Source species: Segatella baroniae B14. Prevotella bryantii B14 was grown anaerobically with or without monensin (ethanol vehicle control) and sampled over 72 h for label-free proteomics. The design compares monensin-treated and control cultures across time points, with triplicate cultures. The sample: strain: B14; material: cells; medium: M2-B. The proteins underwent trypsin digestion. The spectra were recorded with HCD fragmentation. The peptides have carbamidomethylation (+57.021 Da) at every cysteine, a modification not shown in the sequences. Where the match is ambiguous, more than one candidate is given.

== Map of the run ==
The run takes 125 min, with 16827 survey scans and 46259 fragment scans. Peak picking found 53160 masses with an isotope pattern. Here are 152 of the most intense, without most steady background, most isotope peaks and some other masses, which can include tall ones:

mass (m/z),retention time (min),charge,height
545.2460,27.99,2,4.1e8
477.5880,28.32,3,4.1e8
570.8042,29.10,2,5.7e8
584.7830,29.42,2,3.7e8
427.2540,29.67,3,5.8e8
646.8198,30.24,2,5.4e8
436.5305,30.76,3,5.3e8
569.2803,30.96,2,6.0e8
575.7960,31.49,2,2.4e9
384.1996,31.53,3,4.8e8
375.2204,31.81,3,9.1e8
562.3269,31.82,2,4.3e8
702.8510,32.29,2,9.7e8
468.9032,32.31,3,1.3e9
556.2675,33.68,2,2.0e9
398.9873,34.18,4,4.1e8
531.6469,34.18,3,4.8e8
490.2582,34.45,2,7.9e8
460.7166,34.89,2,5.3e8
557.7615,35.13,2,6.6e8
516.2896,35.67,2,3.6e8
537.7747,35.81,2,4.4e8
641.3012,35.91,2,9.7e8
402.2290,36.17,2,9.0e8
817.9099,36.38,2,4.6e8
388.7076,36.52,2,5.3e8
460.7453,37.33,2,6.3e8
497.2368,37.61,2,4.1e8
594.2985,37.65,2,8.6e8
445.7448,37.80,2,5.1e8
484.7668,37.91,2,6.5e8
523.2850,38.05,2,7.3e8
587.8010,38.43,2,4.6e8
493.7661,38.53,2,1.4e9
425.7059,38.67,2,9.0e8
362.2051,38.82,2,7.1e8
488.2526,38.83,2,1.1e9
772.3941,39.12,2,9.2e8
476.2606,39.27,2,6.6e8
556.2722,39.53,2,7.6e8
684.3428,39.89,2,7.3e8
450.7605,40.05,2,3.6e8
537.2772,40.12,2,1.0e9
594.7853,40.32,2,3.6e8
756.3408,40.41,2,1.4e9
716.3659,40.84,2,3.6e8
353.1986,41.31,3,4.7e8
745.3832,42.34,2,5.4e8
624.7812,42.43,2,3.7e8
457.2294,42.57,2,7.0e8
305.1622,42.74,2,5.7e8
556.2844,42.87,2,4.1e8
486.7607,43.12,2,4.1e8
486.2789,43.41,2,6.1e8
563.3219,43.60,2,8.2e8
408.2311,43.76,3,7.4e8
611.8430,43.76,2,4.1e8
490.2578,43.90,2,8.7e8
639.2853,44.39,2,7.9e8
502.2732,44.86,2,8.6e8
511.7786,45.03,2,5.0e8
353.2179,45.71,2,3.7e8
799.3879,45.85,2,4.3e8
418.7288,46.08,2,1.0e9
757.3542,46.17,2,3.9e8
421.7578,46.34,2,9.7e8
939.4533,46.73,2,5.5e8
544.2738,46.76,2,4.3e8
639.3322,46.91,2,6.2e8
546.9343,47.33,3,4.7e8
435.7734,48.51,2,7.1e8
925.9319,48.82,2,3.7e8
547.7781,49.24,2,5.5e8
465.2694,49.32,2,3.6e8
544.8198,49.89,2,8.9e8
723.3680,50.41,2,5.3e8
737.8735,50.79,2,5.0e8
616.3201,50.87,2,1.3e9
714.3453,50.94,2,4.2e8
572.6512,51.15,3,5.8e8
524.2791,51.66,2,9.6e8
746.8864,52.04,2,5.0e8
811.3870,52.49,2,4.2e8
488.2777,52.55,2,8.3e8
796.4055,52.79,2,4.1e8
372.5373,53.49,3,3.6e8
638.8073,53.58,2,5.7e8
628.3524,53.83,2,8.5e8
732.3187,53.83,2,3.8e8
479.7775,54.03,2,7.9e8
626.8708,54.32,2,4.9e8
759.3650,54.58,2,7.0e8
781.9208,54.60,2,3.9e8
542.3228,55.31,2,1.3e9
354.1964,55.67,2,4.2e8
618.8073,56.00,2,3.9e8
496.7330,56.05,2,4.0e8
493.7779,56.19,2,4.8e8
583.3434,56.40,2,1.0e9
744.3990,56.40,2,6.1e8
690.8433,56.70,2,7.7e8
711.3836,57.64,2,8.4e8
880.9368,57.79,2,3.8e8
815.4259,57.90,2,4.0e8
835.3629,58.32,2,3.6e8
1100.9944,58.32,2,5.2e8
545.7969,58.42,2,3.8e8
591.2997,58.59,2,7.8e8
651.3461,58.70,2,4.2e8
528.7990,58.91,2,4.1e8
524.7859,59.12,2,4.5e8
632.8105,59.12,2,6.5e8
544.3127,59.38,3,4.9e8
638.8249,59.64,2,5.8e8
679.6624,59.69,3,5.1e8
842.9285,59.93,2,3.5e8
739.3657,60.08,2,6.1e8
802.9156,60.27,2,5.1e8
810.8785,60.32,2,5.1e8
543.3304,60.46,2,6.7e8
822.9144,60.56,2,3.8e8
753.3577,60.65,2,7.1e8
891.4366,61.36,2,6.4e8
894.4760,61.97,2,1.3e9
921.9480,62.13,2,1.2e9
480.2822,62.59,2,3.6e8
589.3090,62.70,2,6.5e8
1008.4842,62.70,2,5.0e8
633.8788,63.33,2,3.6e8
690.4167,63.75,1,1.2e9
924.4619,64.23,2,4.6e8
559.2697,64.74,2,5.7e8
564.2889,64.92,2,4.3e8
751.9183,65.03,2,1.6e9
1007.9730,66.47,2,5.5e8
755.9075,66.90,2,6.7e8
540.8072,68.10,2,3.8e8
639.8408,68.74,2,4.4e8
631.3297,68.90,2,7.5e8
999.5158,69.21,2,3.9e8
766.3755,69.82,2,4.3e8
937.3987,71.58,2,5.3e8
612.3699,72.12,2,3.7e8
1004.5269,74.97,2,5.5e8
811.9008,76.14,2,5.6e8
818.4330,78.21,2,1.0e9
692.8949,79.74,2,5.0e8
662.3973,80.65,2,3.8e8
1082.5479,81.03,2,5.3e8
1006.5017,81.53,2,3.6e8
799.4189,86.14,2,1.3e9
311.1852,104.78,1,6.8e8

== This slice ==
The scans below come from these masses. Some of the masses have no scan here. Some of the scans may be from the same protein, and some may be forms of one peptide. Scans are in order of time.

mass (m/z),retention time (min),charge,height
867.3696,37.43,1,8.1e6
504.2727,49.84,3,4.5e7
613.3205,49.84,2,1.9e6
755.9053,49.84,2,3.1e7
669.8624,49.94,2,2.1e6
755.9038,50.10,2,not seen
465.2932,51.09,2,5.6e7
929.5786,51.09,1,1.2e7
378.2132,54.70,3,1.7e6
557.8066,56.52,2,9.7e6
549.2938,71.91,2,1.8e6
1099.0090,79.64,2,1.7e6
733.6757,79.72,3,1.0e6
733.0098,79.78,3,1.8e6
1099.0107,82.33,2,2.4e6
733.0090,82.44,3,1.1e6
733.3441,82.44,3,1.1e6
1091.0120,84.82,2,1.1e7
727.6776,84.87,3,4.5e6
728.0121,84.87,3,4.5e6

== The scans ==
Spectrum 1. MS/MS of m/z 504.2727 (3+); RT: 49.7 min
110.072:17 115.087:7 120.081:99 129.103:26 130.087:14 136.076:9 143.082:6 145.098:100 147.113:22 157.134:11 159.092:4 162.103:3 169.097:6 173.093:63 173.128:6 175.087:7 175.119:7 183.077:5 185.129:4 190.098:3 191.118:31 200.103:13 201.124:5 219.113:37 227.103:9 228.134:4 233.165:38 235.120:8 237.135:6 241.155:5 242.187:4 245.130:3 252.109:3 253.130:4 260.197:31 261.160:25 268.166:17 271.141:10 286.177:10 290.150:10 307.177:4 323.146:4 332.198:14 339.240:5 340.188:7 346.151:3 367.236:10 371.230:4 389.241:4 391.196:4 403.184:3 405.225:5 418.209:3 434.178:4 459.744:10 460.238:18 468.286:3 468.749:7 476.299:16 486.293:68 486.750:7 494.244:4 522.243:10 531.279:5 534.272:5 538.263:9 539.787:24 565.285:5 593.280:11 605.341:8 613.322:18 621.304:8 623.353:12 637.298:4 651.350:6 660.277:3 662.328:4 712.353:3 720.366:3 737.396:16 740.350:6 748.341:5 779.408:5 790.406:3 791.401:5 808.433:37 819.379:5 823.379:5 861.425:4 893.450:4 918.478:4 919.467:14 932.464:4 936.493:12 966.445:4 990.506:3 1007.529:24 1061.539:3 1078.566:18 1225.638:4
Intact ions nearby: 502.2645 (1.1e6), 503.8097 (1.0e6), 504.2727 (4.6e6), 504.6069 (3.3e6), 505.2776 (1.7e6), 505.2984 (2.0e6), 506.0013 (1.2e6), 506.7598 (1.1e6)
Fragment matches:
y1 +K	147.11
y2 +L	260.20
y3 +E	389.24
y4 +P	486.29
y5 +H	623.35
y6 +N	737.40
y7 +A	808.43
y8 +Q	936.49
y8²⁺	468.75
y9 +A	1007.53
y10 +A	1078.57
y10²⁺	539.79
y11 +F	1225.64
y11²⁺	613.32
b2 +TA	173.09
b3 +I	286.18
y1-H2O	129.10
y1-NH3	130.09
y2-H2O	242.19
y3-H2O	371.23
y4-H2O	468.29
y5-H2O	605.34
y6-NH3	720.37
y7-NH3	791.40
y8-H2O	918.48
y8-NH3	919.47
y8-H2O²⁺	459.74
y8-NH3²⁺	460.24
y9-NH3	990.51
y10-NH3	1061.54
y10-NH3²⁺	531.28
b3-H2O	268.17
a2	145.10
int(AA-CO)	115.09
int(AA)	143.08
int(AI-CO)	157.13
int(AI)	185.13
int(FA-CO)	191.12
int(AQ)	200.10
int(FA)	219.11
int(PE)	227.10
int(IF-CO)	233.17
int(HP)	235.12
int(NH)	252.11
int(IF)	261.16
int(AAQ)	271.14
int(FAA)	290.15
int(ANH)	323.15
int(AIF)	332.20
int(PEL)	340.19
int(FAAQ)	418.21
immonium H	110.07
immonium F	120.08
Proposed peptides:
- TAIFAAQANHPELK 99%
Protein: Cytidine deaminase (cdd, D8DY45, Segatella baroniae)

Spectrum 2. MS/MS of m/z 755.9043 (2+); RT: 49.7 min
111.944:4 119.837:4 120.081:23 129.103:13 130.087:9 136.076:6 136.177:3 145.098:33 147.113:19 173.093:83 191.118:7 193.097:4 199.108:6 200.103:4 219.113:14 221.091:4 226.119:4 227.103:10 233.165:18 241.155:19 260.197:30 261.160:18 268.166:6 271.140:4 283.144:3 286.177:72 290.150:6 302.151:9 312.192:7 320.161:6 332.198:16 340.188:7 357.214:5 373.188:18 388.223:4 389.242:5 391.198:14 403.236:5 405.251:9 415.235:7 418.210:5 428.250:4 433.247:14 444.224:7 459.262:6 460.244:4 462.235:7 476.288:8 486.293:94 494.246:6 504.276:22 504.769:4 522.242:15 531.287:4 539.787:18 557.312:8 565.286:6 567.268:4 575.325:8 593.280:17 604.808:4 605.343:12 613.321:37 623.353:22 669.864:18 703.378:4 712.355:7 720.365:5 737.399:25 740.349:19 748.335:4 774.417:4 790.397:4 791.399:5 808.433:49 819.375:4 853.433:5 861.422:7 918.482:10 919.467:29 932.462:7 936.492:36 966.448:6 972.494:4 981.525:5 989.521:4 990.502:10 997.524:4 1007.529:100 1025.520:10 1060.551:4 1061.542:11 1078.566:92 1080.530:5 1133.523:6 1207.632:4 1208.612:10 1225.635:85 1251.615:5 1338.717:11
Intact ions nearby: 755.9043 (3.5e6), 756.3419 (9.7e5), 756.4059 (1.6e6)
Same neutral mass as scan 1, at another charge and at about the same time. The peaks in common include scan 1's y6, y7, y8, y9, y10, y10²⁺, y11 and y11²⁺.
Fragment matches:
y1 +K	147.11
y2 +L	260.20
y3 +E	389.24
y4 +P	486.29
y5 +H	623.35
y6 +N	737.40
y7 +A	808.43
y8 +Q	936.49
y9 +A	1007.53
y10 +A	1078.57
y10²⁺	539.79
y11 +F	1225.64
y11²⁺	613.32
y12 +I	1338.72
y12²⁺	669.86
b2 +TA	173.09
b3 +I	286.18
b4 +F	433.25
b6 +AA	575.33
b7 +Q	703.38
b8 +A	774.42
b10 +NH	1025.52
b12 +PE	1251.62
y1-H2O	129.10
y1-NH3	130.09
y5-H2O	605.34
y6-NH3	720.37
y7-NH3	791.40
y8-H2O	918.48
y8-NH3	919.47
y9-H2O	989.52
y9-NH3	990.50
y10-H2O	1060.55
y10-NH3	1061.54
y11-H2O	1207.63
y11-NH3	1208.61
y11-NH3²⁺	604.81
b3-H2O	268.17
b4-H2O	415.24
b6-H2O	557.31
a2	145.10
a4	405.25
a10	997.52
int(FA-CO)	191.12
int(PE-CO)	199.11
int(AQ)	200.10
int(FA)	219.11
int(PE)	227.10
int(IF-CO)	233.17
int(IF)	261.16
int(AAQ)	271.14
int(FAA)	290.15
int(AIF)	332.20
int(PEL)	340.19
int(AIFA)	403.24
int(FAAQ)	418.21
immonium F	120.08
Proposed peptides:
- TAIFAAQANHPELK 99%
Protein: Cytidine deaminase (cdd, D8DY45, Segatella baroniae)

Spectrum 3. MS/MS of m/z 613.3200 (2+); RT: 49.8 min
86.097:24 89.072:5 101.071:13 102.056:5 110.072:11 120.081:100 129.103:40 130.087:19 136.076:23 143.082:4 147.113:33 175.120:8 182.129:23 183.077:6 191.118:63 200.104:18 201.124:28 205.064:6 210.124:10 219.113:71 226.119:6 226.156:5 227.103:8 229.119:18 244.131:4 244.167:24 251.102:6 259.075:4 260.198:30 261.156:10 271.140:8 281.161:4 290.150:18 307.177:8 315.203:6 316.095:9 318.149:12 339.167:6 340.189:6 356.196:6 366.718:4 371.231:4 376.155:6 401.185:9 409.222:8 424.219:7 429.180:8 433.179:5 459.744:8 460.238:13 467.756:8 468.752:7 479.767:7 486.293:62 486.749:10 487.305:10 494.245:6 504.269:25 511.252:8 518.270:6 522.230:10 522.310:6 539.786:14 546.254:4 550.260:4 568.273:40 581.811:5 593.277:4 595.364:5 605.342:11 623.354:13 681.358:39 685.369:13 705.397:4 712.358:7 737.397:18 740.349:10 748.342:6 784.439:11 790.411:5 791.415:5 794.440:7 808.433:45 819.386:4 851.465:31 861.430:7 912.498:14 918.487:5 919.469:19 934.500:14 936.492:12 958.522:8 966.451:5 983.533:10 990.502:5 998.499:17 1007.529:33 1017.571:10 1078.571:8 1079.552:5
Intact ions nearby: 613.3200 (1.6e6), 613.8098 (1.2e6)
Against scan 2, this peptide measures about 285.17 Da lighter. The two peak together, so the shorter may have broken off the longer in the ion source. The peaks in common include that scan's y4, y5, y6, y7, y8, y9, y10 and y10²⁺. Shifted by that mass: scan 2's b6 to 290.15 (b3 here), b10 to 740.35 (b7 here), b12 to 966.45 (b9 here).
Fragment matches:
y1 +K	147.11
y2 +L	260.20
y4 +PE	486.29
y5 +H	623.35
y6 +N	737.40
y7 +A	808.43
y8 +Q	936.49
y8²⁺	468.75
y9 +A	1007.53
y9²⁺	504.27
y10 +A	1078.57
y10²⁺	539.79
b2 +FA	219.11
b3 +A	290.15
b7	740.35
b9 +PE	966.45
y1-H2O	129.10
y1-NH3	130.09
y3-H2O	371.23
y5-H2O	605.34
y8-H2O	918.49
y8-NH3	919.47
y8-H2O²⁺	459.74
y8-NH3²⁺	460.24
y9-NH3	990.50
b4-NH3	401.19
b8-H2O	819.39
a2	191.12
a7	712.36
int(AA)	143.08
int(AQ)	200.10
int(PE)	227.10
int(AAQ)	271.14
int(PEL)	340.19
immonium L/I	86.10
immonium Q	101.07
immonium E	102.06
immonium H	110.07
immonium F	120.08
Proposed peptides:
- FAAQANHPELK 99%
Protein: Cytidine deaminase (cdd, D8DY45, Segatella baroniae)

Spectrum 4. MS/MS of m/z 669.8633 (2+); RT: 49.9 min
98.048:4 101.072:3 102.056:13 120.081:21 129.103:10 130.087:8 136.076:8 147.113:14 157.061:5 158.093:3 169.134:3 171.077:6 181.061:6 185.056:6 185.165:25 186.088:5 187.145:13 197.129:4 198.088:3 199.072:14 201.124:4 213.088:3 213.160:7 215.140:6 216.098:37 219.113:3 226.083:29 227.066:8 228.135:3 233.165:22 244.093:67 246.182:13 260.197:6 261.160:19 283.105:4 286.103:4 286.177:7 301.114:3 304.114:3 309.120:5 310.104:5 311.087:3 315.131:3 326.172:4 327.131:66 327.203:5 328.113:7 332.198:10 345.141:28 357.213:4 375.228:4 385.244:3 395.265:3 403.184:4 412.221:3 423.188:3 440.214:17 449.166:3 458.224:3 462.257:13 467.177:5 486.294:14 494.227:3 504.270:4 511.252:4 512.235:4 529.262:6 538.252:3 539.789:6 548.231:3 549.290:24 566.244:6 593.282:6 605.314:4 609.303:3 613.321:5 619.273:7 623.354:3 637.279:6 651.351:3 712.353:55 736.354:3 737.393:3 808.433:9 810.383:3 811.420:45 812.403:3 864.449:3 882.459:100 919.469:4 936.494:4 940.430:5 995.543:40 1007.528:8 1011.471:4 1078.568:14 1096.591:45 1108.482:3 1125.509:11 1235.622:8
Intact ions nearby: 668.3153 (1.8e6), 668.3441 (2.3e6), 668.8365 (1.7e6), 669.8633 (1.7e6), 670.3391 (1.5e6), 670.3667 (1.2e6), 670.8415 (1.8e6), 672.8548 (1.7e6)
Against scan 3, the neutral mass is about 113.09 Da heavier. Recurring here: that scan's y5, y6, y7, y8, y9, y9²⁺, y10 and y10²⁺. Shifted by that mass: that scan's b2 to 332.20 (b3 here).
Fragment matches:
y1 +K	147.11
y2 +L	260.20
y4 +PE	486.29
y5 +H	623.35
y6 +N	737.39
y7 +A	808.43
y8 +Q	936.49
y9 +A	1007.53
y9²⁺	504.27
y10 +A	1078.57
y10²⁺	539.79
y11²⁺ +F	613.32
b2 +IF	261.16
b3 +A	332.20
y1-H2O	129.10
y1-NH3	130.09
y8-NH3	919.47
a2	233.17
immonium Q	101.07
immonium E	102.06
immonium F	120.08
Proposed peptides:
- IFAAQANHPELK 99%
Protein: Cytidine deaminase (cdd, D8DY45, Segatella baroniae)

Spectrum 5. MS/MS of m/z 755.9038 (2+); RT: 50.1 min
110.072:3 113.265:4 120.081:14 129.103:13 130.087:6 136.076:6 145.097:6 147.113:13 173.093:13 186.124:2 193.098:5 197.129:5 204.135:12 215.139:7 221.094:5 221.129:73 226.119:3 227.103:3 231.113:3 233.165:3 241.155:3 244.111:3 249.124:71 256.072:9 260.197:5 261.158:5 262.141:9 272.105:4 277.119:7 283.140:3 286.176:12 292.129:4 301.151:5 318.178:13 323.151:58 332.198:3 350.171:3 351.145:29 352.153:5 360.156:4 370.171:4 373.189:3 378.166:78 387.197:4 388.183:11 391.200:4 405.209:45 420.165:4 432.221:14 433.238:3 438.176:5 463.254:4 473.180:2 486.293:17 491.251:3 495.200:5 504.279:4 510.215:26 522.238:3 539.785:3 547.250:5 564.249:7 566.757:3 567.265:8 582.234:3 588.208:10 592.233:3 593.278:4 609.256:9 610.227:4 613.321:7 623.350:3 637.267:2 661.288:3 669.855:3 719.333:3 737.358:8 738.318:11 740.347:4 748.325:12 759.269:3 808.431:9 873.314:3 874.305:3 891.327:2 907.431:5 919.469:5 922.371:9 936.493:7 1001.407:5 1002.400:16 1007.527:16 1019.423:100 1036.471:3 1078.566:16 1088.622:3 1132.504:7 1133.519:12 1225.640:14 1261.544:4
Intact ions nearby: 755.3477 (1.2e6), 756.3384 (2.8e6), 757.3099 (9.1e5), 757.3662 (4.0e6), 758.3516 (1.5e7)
Same precursor as scan 2 and at about the same time. The peaks in common include that scan's y7, y8, y9, y10, y10²⁺, y11, y11²⁺ and y12²⁺.
Fragment matches:
y1 +K	147.11
y2 +L	260.20
y4 +PE	486.29
y5 +H	623.35
y7 +AN	808.43
y8 +Q	936.49
y9 +A	1007.53
y10 +A	1078.57
y10²⁺	539.79
y11 +F	1225.64
y11²⁺	613.32
y12²⁺ +I	669.86
b2 +TA	173.09
b3 +I	286.18
b5 +FA	504.28
y1-H2O	129.10
y1-NH3	130.09
y8-NH3	919.47
a2	145.10
immonium H	110.07
immonium F	120.08
Proposed peptides:
- TAIFAAQANHPELK 99%
Protein: Cytidine deaminase (cdd, D8DY45, Segatella baroniae)

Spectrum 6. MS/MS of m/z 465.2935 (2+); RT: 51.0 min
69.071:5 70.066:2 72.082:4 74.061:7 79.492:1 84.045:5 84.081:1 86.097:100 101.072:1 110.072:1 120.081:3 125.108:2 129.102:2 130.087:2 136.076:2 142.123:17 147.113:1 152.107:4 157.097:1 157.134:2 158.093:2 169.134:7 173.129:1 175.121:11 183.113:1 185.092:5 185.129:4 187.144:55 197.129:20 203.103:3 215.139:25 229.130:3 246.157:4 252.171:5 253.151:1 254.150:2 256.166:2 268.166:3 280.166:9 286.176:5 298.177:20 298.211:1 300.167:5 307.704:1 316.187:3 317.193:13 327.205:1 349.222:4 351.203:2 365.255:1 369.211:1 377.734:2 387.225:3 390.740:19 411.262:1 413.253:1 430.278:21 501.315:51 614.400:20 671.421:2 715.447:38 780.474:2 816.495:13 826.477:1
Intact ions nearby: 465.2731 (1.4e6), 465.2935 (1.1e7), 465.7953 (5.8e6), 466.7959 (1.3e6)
Fragment matches:
y1 +R	175.12
y2 +A	246.16
y3 +A	317.19
y4 +I	430.28
y5 +A	501.32
y6 +L	614.40
y6²⁺	307.70
y7 +T	715.45
y8 +T	816.50
b2 +IT	215.14
b3 +T	316.19
y1-NH3	158.09
y2-NH3	229.13
y3-NH3	300.17
y4-NH3	413.25
y7-H2O²⁺	349.22
b2-H2O	197.13
b3-H2O	298.18
b4-H2O	411.26
a2	187.14
int(LA-CO)	157.13
int(TT-H2O)	185.09
int(LA)	185.13
int(TT)	203.10
int(AIA)	256.17
int(TLA-H2O)	268.17
int(TLA)	286.18
int(LAI)	298.21
int(AIAA)	327.21
int(TTLA)	387.23
immonium T	74.06
immonium L/I	86.10
Proposed peptides:
- ITTLAIAAR 99%
Protein: Cytidine deaminase (cdd, D8DY45, Segatella baroniae)

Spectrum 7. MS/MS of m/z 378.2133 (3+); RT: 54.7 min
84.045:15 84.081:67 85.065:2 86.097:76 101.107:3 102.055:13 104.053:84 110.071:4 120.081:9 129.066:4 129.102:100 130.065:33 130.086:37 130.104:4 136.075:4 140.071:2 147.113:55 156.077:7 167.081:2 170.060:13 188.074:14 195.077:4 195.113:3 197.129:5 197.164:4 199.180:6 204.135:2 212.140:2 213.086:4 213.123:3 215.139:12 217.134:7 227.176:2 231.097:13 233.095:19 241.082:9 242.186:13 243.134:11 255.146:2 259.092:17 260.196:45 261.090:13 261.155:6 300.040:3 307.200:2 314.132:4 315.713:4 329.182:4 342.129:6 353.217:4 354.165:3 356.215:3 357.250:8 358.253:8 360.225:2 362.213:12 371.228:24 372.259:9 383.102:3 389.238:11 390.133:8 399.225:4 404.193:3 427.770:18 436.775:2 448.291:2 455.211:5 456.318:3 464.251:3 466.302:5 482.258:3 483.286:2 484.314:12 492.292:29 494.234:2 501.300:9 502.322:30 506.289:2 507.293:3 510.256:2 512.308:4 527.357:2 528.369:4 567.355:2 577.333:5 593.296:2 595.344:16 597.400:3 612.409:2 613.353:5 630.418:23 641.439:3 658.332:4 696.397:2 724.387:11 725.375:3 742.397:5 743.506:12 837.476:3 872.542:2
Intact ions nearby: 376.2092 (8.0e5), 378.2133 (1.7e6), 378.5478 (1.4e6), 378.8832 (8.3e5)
Fragment matches:
y1 +K	147.11
y2 +I	260.20
y3 +E	389.24
y4 +L	502.32
y5 +K	630.42
y5²⁺	315.71
y6 +I	743.51
y7 +E	872.54
y7²⁺	436.78
y8²⁺ +E	501.30
b2 +ME	261.09
b3 +E	390.13
y1-H2O	129.10
y1-NH3	130.09
y2-H2O	242.19
y3-H2O	371.23
y4-H2O	484.31
y5-H2O	612.41
y5-NH3²⁺	307.20
y7-H2O²⁺	427.77
y8-H2O²⁺	492.29
a2	233.10
int(EI-CO)	215.14
int(EE-CO)	231.10
int(EE-H2O)	241.08
int(EI)	243.13
int(EE)	259.09
int(LEI)	356.22
immonium E-H2O	84.05
immonium K-NH3	84.08
immonium L/I	86.10
immonium K	101.11
immonium E	102.06
immonium M	104.05
y1-H2O isotope	130.10
Proposed peptides:
- MEEIKLEIK 99%
Protein: Cytidine deaminase (cdd, D8DY45, Segatella baroniae)

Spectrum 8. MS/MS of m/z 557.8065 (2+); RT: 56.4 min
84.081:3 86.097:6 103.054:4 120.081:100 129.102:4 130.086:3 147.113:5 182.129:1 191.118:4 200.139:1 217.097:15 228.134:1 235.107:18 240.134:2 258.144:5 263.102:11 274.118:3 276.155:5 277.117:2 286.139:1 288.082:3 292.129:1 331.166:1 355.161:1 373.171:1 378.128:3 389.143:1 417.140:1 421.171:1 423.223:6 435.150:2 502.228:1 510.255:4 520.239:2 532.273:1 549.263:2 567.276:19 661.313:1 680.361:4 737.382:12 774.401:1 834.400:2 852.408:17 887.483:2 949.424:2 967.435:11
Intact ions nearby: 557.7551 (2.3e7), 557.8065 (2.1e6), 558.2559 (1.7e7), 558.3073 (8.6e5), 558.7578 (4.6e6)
Fragment matches:
y4	532.27
y5 +E	661.31
y6 +L	774.40
y7 +I	887.48
b2 +QV	228.13
a2	200.14
immonium L/I	86.10
Proposed peptides:
- QVILEIEDR 90%
Protein: Cytidine deaminase (cdd, D8DY45, Segatella baroniae)
Likely co-fragmented peptide: FDDGLGSFEK (2+, m/z 557.75): y1 147.11, b2 263.10, y2 276.16, b3 378.13, y3 423.22, b4 435.15, y4 510.26, y5 567.28, y6 680.36, y7 737.38, y8 852.41, y9 967.44

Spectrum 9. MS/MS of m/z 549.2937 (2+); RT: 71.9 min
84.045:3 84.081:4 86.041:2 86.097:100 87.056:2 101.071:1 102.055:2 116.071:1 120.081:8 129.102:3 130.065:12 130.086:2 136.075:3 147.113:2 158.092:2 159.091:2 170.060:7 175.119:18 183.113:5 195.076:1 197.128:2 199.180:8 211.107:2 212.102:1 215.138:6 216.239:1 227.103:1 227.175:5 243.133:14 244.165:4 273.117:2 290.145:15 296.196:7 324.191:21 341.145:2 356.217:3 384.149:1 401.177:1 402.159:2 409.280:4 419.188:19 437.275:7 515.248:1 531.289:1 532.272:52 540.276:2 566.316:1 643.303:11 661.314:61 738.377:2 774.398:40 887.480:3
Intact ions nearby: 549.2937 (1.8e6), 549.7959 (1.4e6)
Relative to scan 8, this peptide measures about 17.03 Da lighter. The peaks in common include that scan's y4, y5, y6 and y7. Moved by the same mass: that scan's b2 to 211.11.
Fragment matches:
y1 +R	175.12
y2 +D	290.15
y3 +E	419.19
y4 +I	532.27
y5 +E	661.31
y6 +L	774.40
y7 +I	887.48
b2 +[-17.0265]-QV	211.11
b3 +I	324.19
b4 +L	437.28
b5 +E	566.32
y1-NH3	158.09
y2-NH3	273.12
y3-H2O	401.18
y3-NH3	402.16
y4-NH3	515.25
y5-H2O	643.30
a1	84.05
a2	183.11
a3	296.20
a4	409.28
int(IL-CO)	199.18
int(LE-CO)	215.14
int(IL)	227.18
int(LE)	243.13
int(ILE)	356.22
immonium L/I	86.10
immonium Q	101.07
immonium E	102.06
Proposed peptides:
- [-17.0265]-QVILEIEDR 99%
Protein: Cytidine deaminase (cdd, D8DY45, Segatella baroniae)

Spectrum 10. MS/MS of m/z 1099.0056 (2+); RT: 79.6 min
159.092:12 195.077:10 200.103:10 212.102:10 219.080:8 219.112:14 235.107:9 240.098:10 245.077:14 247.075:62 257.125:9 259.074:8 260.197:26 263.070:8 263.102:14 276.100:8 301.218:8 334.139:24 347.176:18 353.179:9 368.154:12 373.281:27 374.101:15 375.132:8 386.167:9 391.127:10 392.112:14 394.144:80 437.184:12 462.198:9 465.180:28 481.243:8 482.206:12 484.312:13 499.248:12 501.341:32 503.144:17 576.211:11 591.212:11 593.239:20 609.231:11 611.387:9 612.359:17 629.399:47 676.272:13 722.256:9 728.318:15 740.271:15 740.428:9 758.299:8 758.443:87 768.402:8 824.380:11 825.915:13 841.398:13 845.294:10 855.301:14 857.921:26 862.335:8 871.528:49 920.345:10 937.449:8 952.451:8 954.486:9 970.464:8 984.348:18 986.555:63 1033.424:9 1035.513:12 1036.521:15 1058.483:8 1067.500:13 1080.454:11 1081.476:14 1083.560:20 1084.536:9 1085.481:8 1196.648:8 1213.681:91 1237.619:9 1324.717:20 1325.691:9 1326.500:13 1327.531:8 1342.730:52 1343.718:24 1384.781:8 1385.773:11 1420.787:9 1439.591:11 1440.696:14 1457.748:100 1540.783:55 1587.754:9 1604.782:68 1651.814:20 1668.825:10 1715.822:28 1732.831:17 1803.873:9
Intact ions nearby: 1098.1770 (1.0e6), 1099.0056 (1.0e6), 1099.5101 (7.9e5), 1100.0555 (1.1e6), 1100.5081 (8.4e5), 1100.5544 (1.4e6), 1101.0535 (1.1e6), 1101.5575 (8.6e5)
Fragment matches:
y2 +IK	260.20
y3 +L	373.28
y4 +Q	501.34
y5 +Q	629.40
y6 +E	758.44
y7 +I	871.53
y8 +D	986.56
y10 +LN	1213.68
y11 +E	1342.73
y12 +D	1457.75
y13 +M[+15.9949]	1604.78
y14 +Q	1732.83
y15 +A	1803.87
b2 +MD	247.08
b3 +F	394.14
b4 +A	465.18
b5 +Q	593.24
b6 +M[+15.9949]	740.27
b7 +D	855.30
b8 +E	984.35
b11 +LND	1326.50
b12 +I	1439.59
y4-NH3	484.31
y6-H2O	740.43
y9-NH3	1083.56
y10-NH3	1196.65
y11-H2O	1324.72
y11-NH3	1325.69
y13-CH4SO	1540.78
y13-NH3	1587.75
y14-NH3	1715.82
y14-H2O²⁺	857.92
b5-NH3	576.21
b6-CH4SO	676.27
b6-H2O	722.26
b8-CH4SO	920.35
b9-CH4SO	1033.42
a2	219.08
a4	437.18
int(AQ)	200.10
int(FA)	219.11
int(DF-CO)	235.11
int(DE)	245.08
int(QQ)	257.13
int(M[+15.9949]D)	263.07
int(DF)	263.10
int(QM[+15.9949])	276.10
int(DFA)	334.14
int(EQQ-H2O)	368.15
int(M[+15.9949]DE-H2O)	374.10
int(EQQ)	386.17
int(QM[+15.9949]D)	391.13
int(M[+15.9949]DE)	392.11
int(DFAQ)	462.20
int(IEQQ)	499.25
Proposed peptides:
- MDFAQM[+15.9949]DELNDIEQQLIK 99%
Protein: Cytidine deaminase (cdd, D8DY45, Segatella baroniae)

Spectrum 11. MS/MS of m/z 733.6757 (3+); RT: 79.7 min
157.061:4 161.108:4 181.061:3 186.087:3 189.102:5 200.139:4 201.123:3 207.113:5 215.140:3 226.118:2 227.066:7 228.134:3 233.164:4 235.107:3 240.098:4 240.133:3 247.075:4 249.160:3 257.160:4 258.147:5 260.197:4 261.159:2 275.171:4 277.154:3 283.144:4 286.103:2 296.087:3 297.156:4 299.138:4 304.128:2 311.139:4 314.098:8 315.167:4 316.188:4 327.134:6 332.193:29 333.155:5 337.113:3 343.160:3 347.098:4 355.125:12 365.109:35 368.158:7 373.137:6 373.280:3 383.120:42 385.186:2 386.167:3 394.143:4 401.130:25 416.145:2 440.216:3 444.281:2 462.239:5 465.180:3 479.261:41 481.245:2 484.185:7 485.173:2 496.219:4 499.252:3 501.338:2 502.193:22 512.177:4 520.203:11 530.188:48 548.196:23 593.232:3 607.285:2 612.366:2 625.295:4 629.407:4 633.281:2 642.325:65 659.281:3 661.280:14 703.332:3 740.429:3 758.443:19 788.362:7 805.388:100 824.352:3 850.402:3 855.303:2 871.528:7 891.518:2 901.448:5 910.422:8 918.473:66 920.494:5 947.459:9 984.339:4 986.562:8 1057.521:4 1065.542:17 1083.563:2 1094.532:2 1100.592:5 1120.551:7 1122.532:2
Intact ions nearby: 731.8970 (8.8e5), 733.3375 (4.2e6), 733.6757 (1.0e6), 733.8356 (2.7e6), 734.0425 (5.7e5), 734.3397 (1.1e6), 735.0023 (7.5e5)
Fragment matches:
y2 +IK	260.20
y3 +L	373.28
y4 +Q	501.34
y5 +Q	629.41
y6 +E	758.44
y7 +I	871.53
y8 +D	986.56
y9 +N	1100.59
b2 +MD	247.08
b3 +F	394.14
b4 +A	465.18
b5 +Q	593.23
b7 +M[+15.9949]D	855.30
b8 +E	984.34
y5-NH3	612.37
y6-H2O	740.43
y9-NH3	1083.56
Proposed peptides:
- MDFAQM[+15.9949]DELNDIEQQLIK isolated at M+2 90%
Protein: Cytidine deaminase (cdd, D8DY45, Segatella baroniae)

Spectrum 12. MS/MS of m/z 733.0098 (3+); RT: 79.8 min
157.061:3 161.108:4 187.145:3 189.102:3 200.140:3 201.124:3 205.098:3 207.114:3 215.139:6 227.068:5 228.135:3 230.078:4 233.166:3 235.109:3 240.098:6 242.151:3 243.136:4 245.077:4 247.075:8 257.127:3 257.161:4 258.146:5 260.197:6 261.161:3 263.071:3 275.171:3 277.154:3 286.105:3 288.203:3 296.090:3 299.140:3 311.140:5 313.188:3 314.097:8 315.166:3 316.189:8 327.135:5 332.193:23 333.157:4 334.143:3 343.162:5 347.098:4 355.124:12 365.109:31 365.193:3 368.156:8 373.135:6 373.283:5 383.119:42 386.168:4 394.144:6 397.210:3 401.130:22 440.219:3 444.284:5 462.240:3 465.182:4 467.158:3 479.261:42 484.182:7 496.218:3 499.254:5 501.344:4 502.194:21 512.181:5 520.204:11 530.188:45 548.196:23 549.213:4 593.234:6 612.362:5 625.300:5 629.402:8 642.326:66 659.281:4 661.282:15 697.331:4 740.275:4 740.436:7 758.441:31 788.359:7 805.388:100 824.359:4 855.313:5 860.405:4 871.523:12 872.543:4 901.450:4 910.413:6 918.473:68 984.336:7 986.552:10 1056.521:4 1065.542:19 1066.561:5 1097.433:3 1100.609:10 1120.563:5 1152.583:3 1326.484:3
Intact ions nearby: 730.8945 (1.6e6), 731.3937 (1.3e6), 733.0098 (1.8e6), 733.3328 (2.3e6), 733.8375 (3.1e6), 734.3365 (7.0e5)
Same neutral mass as scan 10, in a different charge state and at about the same time. Shared peaks include that scan's b11, y2, y3, y4, y5, y6, y7 and y8.
Fragment matches:
y2 +IK	260.20
y3 +L	373.28
y3²⁺	187.15
y4 +Q	501.34
y5 +Q	629.40
y6 +E	758.44
y7 +I	871.52
y8 +D	986.55
y9 +N	1100.61
b2 +MD	247.08
b3 +F	394.14
b4 +A	465.18
b5 +Q	593.23
b6 +M[+15.9949]	740.28
b7 +D	855.31
b8 +E	984.34
b9 +L	1097.43
b11 +ND	1326.48
y5-NH3	612.36
y6-H2O	740.44
Proposed peptides:
- MDFAQM[+15.9949]DELNDIEQQLIK 99%
Protein: Cytidine deaminase (cdd, D8DY45, Segatella baroniae)

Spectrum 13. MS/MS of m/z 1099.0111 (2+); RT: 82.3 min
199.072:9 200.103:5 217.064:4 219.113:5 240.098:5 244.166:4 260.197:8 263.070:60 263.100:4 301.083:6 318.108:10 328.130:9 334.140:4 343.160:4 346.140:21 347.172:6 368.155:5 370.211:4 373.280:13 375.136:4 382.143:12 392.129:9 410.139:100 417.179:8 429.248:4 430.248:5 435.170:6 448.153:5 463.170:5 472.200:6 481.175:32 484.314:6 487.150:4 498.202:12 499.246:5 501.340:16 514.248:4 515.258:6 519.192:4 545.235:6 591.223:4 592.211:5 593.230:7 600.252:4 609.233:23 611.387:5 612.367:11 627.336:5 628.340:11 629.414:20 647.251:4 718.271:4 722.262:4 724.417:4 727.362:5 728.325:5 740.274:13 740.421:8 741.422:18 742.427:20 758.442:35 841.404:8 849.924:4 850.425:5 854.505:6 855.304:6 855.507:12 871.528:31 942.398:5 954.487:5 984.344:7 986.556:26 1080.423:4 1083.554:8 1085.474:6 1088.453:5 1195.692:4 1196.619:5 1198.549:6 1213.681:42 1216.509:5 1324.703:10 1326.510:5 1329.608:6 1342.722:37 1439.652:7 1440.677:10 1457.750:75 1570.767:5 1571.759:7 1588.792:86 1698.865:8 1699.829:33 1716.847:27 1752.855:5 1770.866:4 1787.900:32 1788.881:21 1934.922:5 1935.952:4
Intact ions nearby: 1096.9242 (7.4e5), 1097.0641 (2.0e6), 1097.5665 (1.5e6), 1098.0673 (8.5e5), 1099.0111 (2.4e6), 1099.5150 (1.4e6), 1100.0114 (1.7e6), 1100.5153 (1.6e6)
The same neutral mass as scan 12, at another charge, but 3 min later. A modification may sit on another residue here, which would move the fragments between the two sites. The peaks in common include scan 12's b8, b11, y2, y3, y4, y6, y7 and y8.
Fragment matches:
y2 +IK	260.20
y3 +L	373.28
y4 +Q	501.34
y6 +EQ	758.44
y7 +I	871.53
y8 +D	986.56
y10 +LN	1213.68
y11 +E	1342.72
y12 +D	1457.75
y13 +M	1588.79
y14 +Q	1716.85
y15 +A	1787.90
b2 +M[+15.9949]D	263.07
b3 +F	410.14
b4 +A	481.18
b5 +Q	609.23
b6 +M	740.27
b7 +D	855.30
b8 +E	984.34
b11 +LND	1326.51
y4-NH3	484.31
y5-NH3	612.37
y6-NH3	741.42
y7-NH3	854.51
y11-H2O	1324.70
y13-H2O	1570.77
y13-NH3	1571.76
y14-NH3	1699.83
y14-H2O²⁺	849.92
y14-NH3²⁺	850.43
y15-NH3	1770.87
b2-CH4SO	199.07
b3-CH4SO	346.14
b3-H2O	392.13
b4-CH4SO	417.18
b4-H2O	463.17
b5-CH4SO	545.24
b5-H2O	591.22
b5-NH3	592.21
b6-H2O	722.26
a3	382.14
int(AQ)	200.10
int(FA)	219.11
int(DFA)	334.14
int(LND)	343.16
int(FAQ)	347.17
int(QQL)	370.21
int(QMD)	375.14
Proposed peptides:
- M[+15.9949]DFAQMDELNDIEQQLIK 99%
Protein: Cytidine deaminase (cdd, D8DY45, Segatella baroniae)

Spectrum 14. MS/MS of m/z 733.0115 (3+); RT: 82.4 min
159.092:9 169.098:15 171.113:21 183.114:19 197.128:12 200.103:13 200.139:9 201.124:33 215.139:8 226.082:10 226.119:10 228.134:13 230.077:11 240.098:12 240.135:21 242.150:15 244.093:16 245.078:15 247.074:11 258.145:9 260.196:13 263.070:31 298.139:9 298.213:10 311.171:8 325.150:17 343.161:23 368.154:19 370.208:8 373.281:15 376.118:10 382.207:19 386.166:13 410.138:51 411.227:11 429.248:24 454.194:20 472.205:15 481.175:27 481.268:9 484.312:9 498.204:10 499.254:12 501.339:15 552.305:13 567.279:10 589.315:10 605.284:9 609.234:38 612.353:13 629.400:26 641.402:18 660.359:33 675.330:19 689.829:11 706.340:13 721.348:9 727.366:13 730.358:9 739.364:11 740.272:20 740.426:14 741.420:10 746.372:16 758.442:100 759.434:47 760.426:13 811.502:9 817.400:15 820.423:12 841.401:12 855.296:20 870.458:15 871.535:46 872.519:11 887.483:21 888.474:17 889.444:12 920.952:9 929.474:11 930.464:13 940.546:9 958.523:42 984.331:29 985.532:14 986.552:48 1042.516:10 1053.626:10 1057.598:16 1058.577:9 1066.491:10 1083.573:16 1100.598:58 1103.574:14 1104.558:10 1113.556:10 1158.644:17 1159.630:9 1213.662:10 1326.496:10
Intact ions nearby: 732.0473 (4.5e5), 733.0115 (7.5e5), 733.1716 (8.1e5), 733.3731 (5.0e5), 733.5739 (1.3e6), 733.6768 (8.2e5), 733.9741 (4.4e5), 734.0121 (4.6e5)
The same neutral mass as scan 13, in a different charge state and at about the same time. Shared peaks include that scan's b11, y2, y3, y4, y6, y7, y8 and y10.
Fragment matches:
y2 +IK	260.20
y3 +L	373.28
y4 +Q	501.34
y5 +Q	629.40
y6 +E	758.44
y7 +I	871.54
y8 +D	986.55
y9 +N	1100.60
y10 +L	1213.66
b2 +M[+15.9949]D	263.07
b3 +F	410.14
b4 +A	481.18
b5 +Q	609.23
b6 +M	740.27
b7 +D	855.30
b8 +E	984.33
b11 +LND	1326.50
y4-NH3	484.31
y6-H2O	740.43
y6-NH3	741.42
y9-NH3	1083.57
int(LND)	343.16
int(EQQ-H2O)	368.15
int(QQL)	370.21
int(MDE)	376.12
int(EQQ)	386.17
int(DELN)	472.21
int(IEQQ)	499.25
Proposed peptides:
- M[+15.9949]DFAQMDELNDIEQQLIK 99%
Protein: Cytidine deaminase (cdd, D8DY45, Segatella baroniae)

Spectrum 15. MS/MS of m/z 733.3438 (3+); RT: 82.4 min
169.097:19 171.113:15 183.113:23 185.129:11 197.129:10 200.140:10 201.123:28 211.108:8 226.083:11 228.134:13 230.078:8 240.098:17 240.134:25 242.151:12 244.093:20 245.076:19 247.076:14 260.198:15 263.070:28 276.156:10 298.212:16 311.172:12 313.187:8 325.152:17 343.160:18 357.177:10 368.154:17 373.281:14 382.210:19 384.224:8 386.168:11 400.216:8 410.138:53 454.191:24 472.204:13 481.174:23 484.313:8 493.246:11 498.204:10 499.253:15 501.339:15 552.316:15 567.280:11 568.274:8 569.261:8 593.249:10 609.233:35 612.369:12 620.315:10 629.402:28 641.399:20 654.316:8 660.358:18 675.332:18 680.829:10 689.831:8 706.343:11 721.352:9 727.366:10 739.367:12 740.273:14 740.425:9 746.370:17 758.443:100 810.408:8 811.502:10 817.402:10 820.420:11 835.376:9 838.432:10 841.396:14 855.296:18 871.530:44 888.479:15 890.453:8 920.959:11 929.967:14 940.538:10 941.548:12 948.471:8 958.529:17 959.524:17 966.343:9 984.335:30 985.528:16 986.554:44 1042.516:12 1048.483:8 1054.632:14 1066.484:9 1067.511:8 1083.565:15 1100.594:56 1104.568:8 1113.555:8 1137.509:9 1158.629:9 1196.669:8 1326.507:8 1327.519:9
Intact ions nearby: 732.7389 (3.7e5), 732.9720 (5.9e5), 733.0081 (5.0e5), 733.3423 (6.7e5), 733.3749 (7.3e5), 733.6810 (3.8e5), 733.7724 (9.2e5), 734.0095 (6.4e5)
Fragment matches:
y2 +IK	260.20
y3 +L	373.28
y4 +Q	501.34
y5 +Q	629.40
y6 +E	758.44
y7 +I	871.53
y8 +D	986.55
y9 +N	1100.59
b2 +M[+15.9949]D	263.07
b3 +F	410.14
b4 +A	481.17
b5 +Q	609.23
b6 +M	740.27
b7 +D	855.30
b8 +E	984.34
b11 +LND	1326.51
y4-NH3	484.31
y5-NH3	612.37
y6-H2O	740.43
y9-NH3	1083.57
y10-NH3	1196.67
b8-H2O	966.34
int(LND)	343.16
int(ELN)	357.18
int(EQQ-H2O)	368.15
int(EQQ)	386.17
int(DELN)	472.20
int(IEQQ)	499.25
b11 isotope	1327.52
Proposed peptides:
- M[+15.9949]DFAQMDELNDIEQQLIK isolated at M+1 99%
Protein: Cytidine deaminase (cdd, D8DY45, Segatella baroniae)

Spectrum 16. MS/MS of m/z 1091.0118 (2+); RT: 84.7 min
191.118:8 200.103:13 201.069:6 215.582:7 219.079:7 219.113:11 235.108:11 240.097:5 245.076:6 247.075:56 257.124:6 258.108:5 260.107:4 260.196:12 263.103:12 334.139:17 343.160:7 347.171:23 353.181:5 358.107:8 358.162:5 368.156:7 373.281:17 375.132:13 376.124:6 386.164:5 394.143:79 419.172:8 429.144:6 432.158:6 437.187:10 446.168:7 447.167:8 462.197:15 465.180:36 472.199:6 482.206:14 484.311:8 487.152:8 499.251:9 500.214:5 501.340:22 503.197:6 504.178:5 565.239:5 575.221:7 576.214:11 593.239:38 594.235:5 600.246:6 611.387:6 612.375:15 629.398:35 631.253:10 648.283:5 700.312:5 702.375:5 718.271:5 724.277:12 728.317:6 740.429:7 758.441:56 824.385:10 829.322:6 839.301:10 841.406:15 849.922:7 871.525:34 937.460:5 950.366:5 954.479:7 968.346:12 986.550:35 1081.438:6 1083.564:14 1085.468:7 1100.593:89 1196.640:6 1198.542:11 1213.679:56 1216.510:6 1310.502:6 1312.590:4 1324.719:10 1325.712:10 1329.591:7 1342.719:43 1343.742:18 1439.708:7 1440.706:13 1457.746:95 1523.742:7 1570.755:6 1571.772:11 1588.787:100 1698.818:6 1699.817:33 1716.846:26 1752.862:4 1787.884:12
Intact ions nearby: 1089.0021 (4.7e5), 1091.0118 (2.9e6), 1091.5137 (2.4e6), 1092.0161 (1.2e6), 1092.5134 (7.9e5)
Relative to scan 10, the neutral mass is about 15.99 Da lighter. Recurring here: scan 10's y4, y5, y6, y7, y8, y10, y11 and y12. Moved by the same mass: scan 10's b6 to 724.28, b7 to 839.30, b8 to 968.35, b11 to 1310.50, y13 to 1588.79.
Fragment matches:
y2 +IK	260.20
y3 +L	373.28
y4 +Q	501.34
y5 +Q	629.40
y6 +E	758.44
y7 +I	871.53
y8 +D	986.55
y9 +N	1100.59
y10 +L	1213.68
y11 +E	1342.72
y12 +D	1457.75
y13 +M	1588.79
y14 +Q	1716.85
y15 +A	1787.88
b2 +MD	247.08
b3 +F	394.14
b4 +A	465.18
b5 +Q	593.24
b6 +M	724.28
b7 +D	839.30
b8 +E	968.35
b9 +L	1081.44
b11 +ND	1310.50
y4-NH3	484.31
y5-NH3	612.38
y6-H2O	740.43
y9-NH3	1083.56
y11-H2O	1324.72
y13-NH3	1571.77
y14-NH3	1699.82
y14-H2O²⁺	849.92
b4-H2O	447.17
b5-NH3	576.21
a2	219.08
a4	437.19
int(FA-CO)	191.12
int(AQ)	200.10
int(FA)	219.11
int(DF-CO)	235.11
int(EQ-H2O)	240.10
int(DE)	245.08
int(QQ)	257.12
int(EQ)	258.11
int(QM)	260.11
int(DF)	263.10
int(DFA)	334.14
int(LND)	343.16
int(FAQ)	347.17
int(DEL)	358.16
int(EQQ-H2O)	368.16
int(QMD)	375.13
int(EQQ)	386.16
int(AQMD)	446.17
int(DFAQ)	462.20
int(IEQQ)	499.25
int(QMDE)	504.18
y11-H2O isotope	1325.71
Proposed peptides:
- MDFAQMDELNDIEQQLIK 99%
Protein: Cytidine deaminase (cdd, D8DY45, Segatella baroniae)

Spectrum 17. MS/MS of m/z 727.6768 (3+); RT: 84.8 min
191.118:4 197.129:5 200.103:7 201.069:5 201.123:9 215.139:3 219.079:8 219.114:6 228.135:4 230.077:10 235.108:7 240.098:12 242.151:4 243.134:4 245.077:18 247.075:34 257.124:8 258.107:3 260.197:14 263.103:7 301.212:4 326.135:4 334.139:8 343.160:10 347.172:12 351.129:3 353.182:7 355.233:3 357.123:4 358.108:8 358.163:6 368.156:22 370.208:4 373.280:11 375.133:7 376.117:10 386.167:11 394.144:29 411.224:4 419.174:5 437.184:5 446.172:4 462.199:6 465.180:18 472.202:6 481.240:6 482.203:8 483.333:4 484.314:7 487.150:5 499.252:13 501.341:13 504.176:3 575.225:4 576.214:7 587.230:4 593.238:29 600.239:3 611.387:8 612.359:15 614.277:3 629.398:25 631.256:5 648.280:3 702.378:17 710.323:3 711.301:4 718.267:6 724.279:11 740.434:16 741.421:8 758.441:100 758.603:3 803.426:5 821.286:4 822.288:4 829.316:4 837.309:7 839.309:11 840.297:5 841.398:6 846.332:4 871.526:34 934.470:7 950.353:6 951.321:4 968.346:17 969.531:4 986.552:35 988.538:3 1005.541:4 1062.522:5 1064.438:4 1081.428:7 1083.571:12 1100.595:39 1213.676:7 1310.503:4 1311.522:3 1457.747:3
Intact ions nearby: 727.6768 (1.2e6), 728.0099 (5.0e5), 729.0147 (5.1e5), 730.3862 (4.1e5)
The same neutral mass as scan 16, at another charge and at about the same time. Recurring here: scan 16's y4, y5, y6, y7, y8, y9, y10 and y12.
Fragment matches:
y2 +IK	260.20
y3 +L	373.28
y4 +Q	501.34
y5 +Q	629.40
y6 +E	758.44
y7 +I	871.53
y8 +D	986.55
y9 +N	1100.60
y10 +L	1213.68
y12 +DE	1457.75
b2 +MD	247.08
b3 +F	394.14
b4 +A	465.18
b5 +Q	593.24
b6 +M	724.28
b7 +D	839.31
b8 +E	968.35
b9 +L	1081.43
b11 +ND	1310.50
y4-H2O	483.33
y4-NH3	484.31
y6-H2O	740.43
y6-NH3	741.42
y8-NH3	969.53
y9-NH3	1083.57
b5-H2O	575.23
b5-NH3	576.21
b8-NH3	951.32
a2	219.08
a4	437.18
int(FA-CO)	191.12
int(AQ)	200.10
int(EL-CO)	215.14
int(FA)	219.11
int(LN)	228.14
int(ND)	230.08
int(DF-CO)	235.11
int(EQ-H2O)	240.10
int(QL)	242.15
int(EL)	243.13
int(DE)	245.08
int(QQ)	257.12
int(EQ)	258.11
int(DF)	263.10
int(DFA)	334.14
int(LND)	343.16
int(FAQ)	347.17
int(QLI)	355.23
int(MDE-H2O)	358.11
int(DEL)	358.16
int(EQQ-H2O)	368.16
int(QQL)	370.21
int(QMD)	375.13
int(MDE)	376.12
int(EQQ)	386.17
int(AQMD)	446.17
int(DFAQ)	462.20
int(DELN)	472.20
int(IEQQ)	499.25
int(QMDE)	504.18
Proposed peptides:
- MDFAQMDELNDIEQQLIK 99%
Protein: Cytidine deaminase (cdd, D8DY45, Segatella baroniae)

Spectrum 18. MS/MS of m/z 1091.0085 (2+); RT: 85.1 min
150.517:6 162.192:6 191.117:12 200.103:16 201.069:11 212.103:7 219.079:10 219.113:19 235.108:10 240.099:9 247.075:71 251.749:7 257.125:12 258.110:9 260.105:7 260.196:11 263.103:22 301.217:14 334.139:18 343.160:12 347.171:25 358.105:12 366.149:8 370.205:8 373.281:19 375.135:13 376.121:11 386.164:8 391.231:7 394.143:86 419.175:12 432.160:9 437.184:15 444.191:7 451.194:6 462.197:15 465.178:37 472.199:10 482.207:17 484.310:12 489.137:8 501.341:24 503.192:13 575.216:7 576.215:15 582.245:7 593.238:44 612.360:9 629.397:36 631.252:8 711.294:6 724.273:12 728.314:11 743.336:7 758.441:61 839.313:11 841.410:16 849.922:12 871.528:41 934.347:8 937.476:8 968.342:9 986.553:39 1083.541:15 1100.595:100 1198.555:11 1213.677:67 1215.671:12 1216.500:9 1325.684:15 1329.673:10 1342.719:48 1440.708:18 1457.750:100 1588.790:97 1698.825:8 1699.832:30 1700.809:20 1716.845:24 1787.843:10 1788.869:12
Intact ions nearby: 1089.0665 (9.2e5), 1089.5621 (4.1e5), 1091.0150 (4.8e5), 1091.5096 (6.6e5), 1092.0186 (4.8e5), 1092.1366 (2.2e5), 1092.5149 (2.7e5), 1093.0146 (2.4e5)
Same neutral mass as scan 17, in a different charge state and at about the same time. Shared peaks include scan 17's y4, y5, y6, y7, y8, y9, y10 and y12.
Fragment matches:
y2 +IK	260.20
y3 +L	373.28
y4 +Q	501.34
y5 +Q	629.40
y6 +E	758.44
y7 +I	871.53
y8 +D	986.55
y9 +N	1100.60
y10 +L	1213.68
y11 +E	1342.72
y12 +D	1457.75
y13 +M	1588.79
y14 +Q	1716.85
b2 +MD	247.08
b3 +F	394.14
b4 +A	465.18
b5 +Q	593.24
b6 +M	724.27
b7 +D	839.31
b8 +E	968.34
y4-NH3	484.31
y11-NH3	1325.68
y12-NH3	1440.71
y14-H2O	1698.83
y14-NH3	1699.83
y14-H2O²⁺	849.92
b5-NH3	576.22
a2	219.08
a3	366.15
a4	437.18
int(FA-CO)	191.12
int(AQ)	200.10
int(FA)	219.11
int(DF-CO)	235.11
int(EQ-H2O)	240.10
int(QQ)	257.13
int(EQ)	258.11
int(QM)	260.11
int(DF)	263.10
int(DFA)	334.14
int(LND)	343.16
int(FAQ)	347.17
int(QQL)	370.21
int(QMD)	375.14
int(EQQ)	386.16
int(DFAQ)	462.20
Proposed peptides:
- MDFAQMDELNDIEQQLIK 99%
Protein: Cytidine deaminase (cdd, D8DY45, Segatella baroniae)

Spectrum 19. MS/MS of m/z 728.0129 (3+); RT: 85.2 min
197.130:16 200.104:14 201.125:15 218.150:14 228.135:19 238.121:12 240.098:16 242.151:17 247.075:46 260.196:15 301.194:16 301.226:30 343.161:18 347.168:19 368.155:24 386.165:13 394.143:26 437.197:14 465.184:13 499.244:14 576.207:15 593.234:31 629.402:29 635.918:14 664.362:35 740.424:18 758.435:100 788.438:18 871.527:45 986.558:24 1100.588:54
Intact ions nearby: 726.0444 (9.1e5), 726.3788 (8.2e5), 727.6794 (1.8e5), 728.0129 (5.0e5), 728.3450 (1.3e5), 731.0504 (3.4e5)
Fragment matches:
y2 +IK	260.20
y5 +QQL	629.40
y6 +E	758.44
y7 +I	871.53
y8 +D	986.56
y9 +N	1100.59
b2 +MD	247.08
b3 +F	394.14
b4 +A	465.18
b5 +Q	593.23
y6-H2O	740.42
b5-NH3	576.21
int(AQ)	200.10
int(LN)	228.14
int(QL)	242.15
int(LND)	343.16
int(EQQ-H2O)	368.16
int(EQQ)	386.17
Proposed peptides:
- MDFAQMDELNDIEQQLIK isolated at M+1 99%
Protein: Cytidine deaminase (cdd, D8DY45, Segatella baroniae)

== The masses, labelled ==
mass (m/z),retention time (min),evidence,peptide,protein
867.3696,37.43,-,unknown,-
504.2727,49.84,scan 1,TAIFAAQANHPELK,cdd
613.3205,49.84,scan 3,FAAQANHPELK,cdd
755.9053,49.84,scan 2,TAIFAAQANHPELK,cdd
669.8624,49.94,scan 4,IFAAQANHPELK,cdd
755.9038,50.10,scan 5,TAIFAAQANHPELK,cdd
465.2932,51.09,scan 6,ITTLAIAAR,cdd
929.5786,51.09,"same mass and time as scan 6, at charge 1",ITTLAIAAR,cdd
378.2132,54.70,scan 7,MEEIKLEIK,cdd
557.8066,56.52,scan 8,QVILEIEDR,cdd
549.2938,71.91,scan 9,[-17.0265]-QVILEIEDR,cdd
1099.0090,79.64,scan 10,MDFAQM[+15.9949]DELNDIEQQLIK,cdd
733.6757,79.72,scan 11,MDFAQM[+15.9949]DELNDIEQQLIK isolated at M+2,cdd
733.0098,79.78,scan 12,MDFAQM[+15.9949]DELNDIEQQLIK,cdd
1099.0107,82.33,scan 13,M[+15.9949]DFAQMDELNDIEQQLIK,cdd
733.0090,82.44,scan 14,M[+15.9949]DFAQMDELNDIEQQLIK,cdd
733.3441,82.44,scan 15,M[+15.9949]DFAQMDELNDIEQQLIK isolated at M+1,cdd
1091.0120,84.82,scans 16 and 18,MDFAQMDELNDIEQQLIK,cdd
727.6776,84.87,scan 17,MDFAQMDELNDIEQQLIK,cdd
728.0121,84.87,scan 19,MDFAQMDELNDIEQQLIK isolated at M+1,cdd

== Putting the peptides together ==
- Scans 1, 2, 3, 4, 5, 6, 7, 8, 9, 10, 11, 12, 13, 14, 15, 16, 17, 18 and 19: 7 peptides of Cytidine deaminase (cdd, D8DY45, Segatella baroniae). These scans cover residues 1-27, 76-98 and 116-124 of its 161 residues.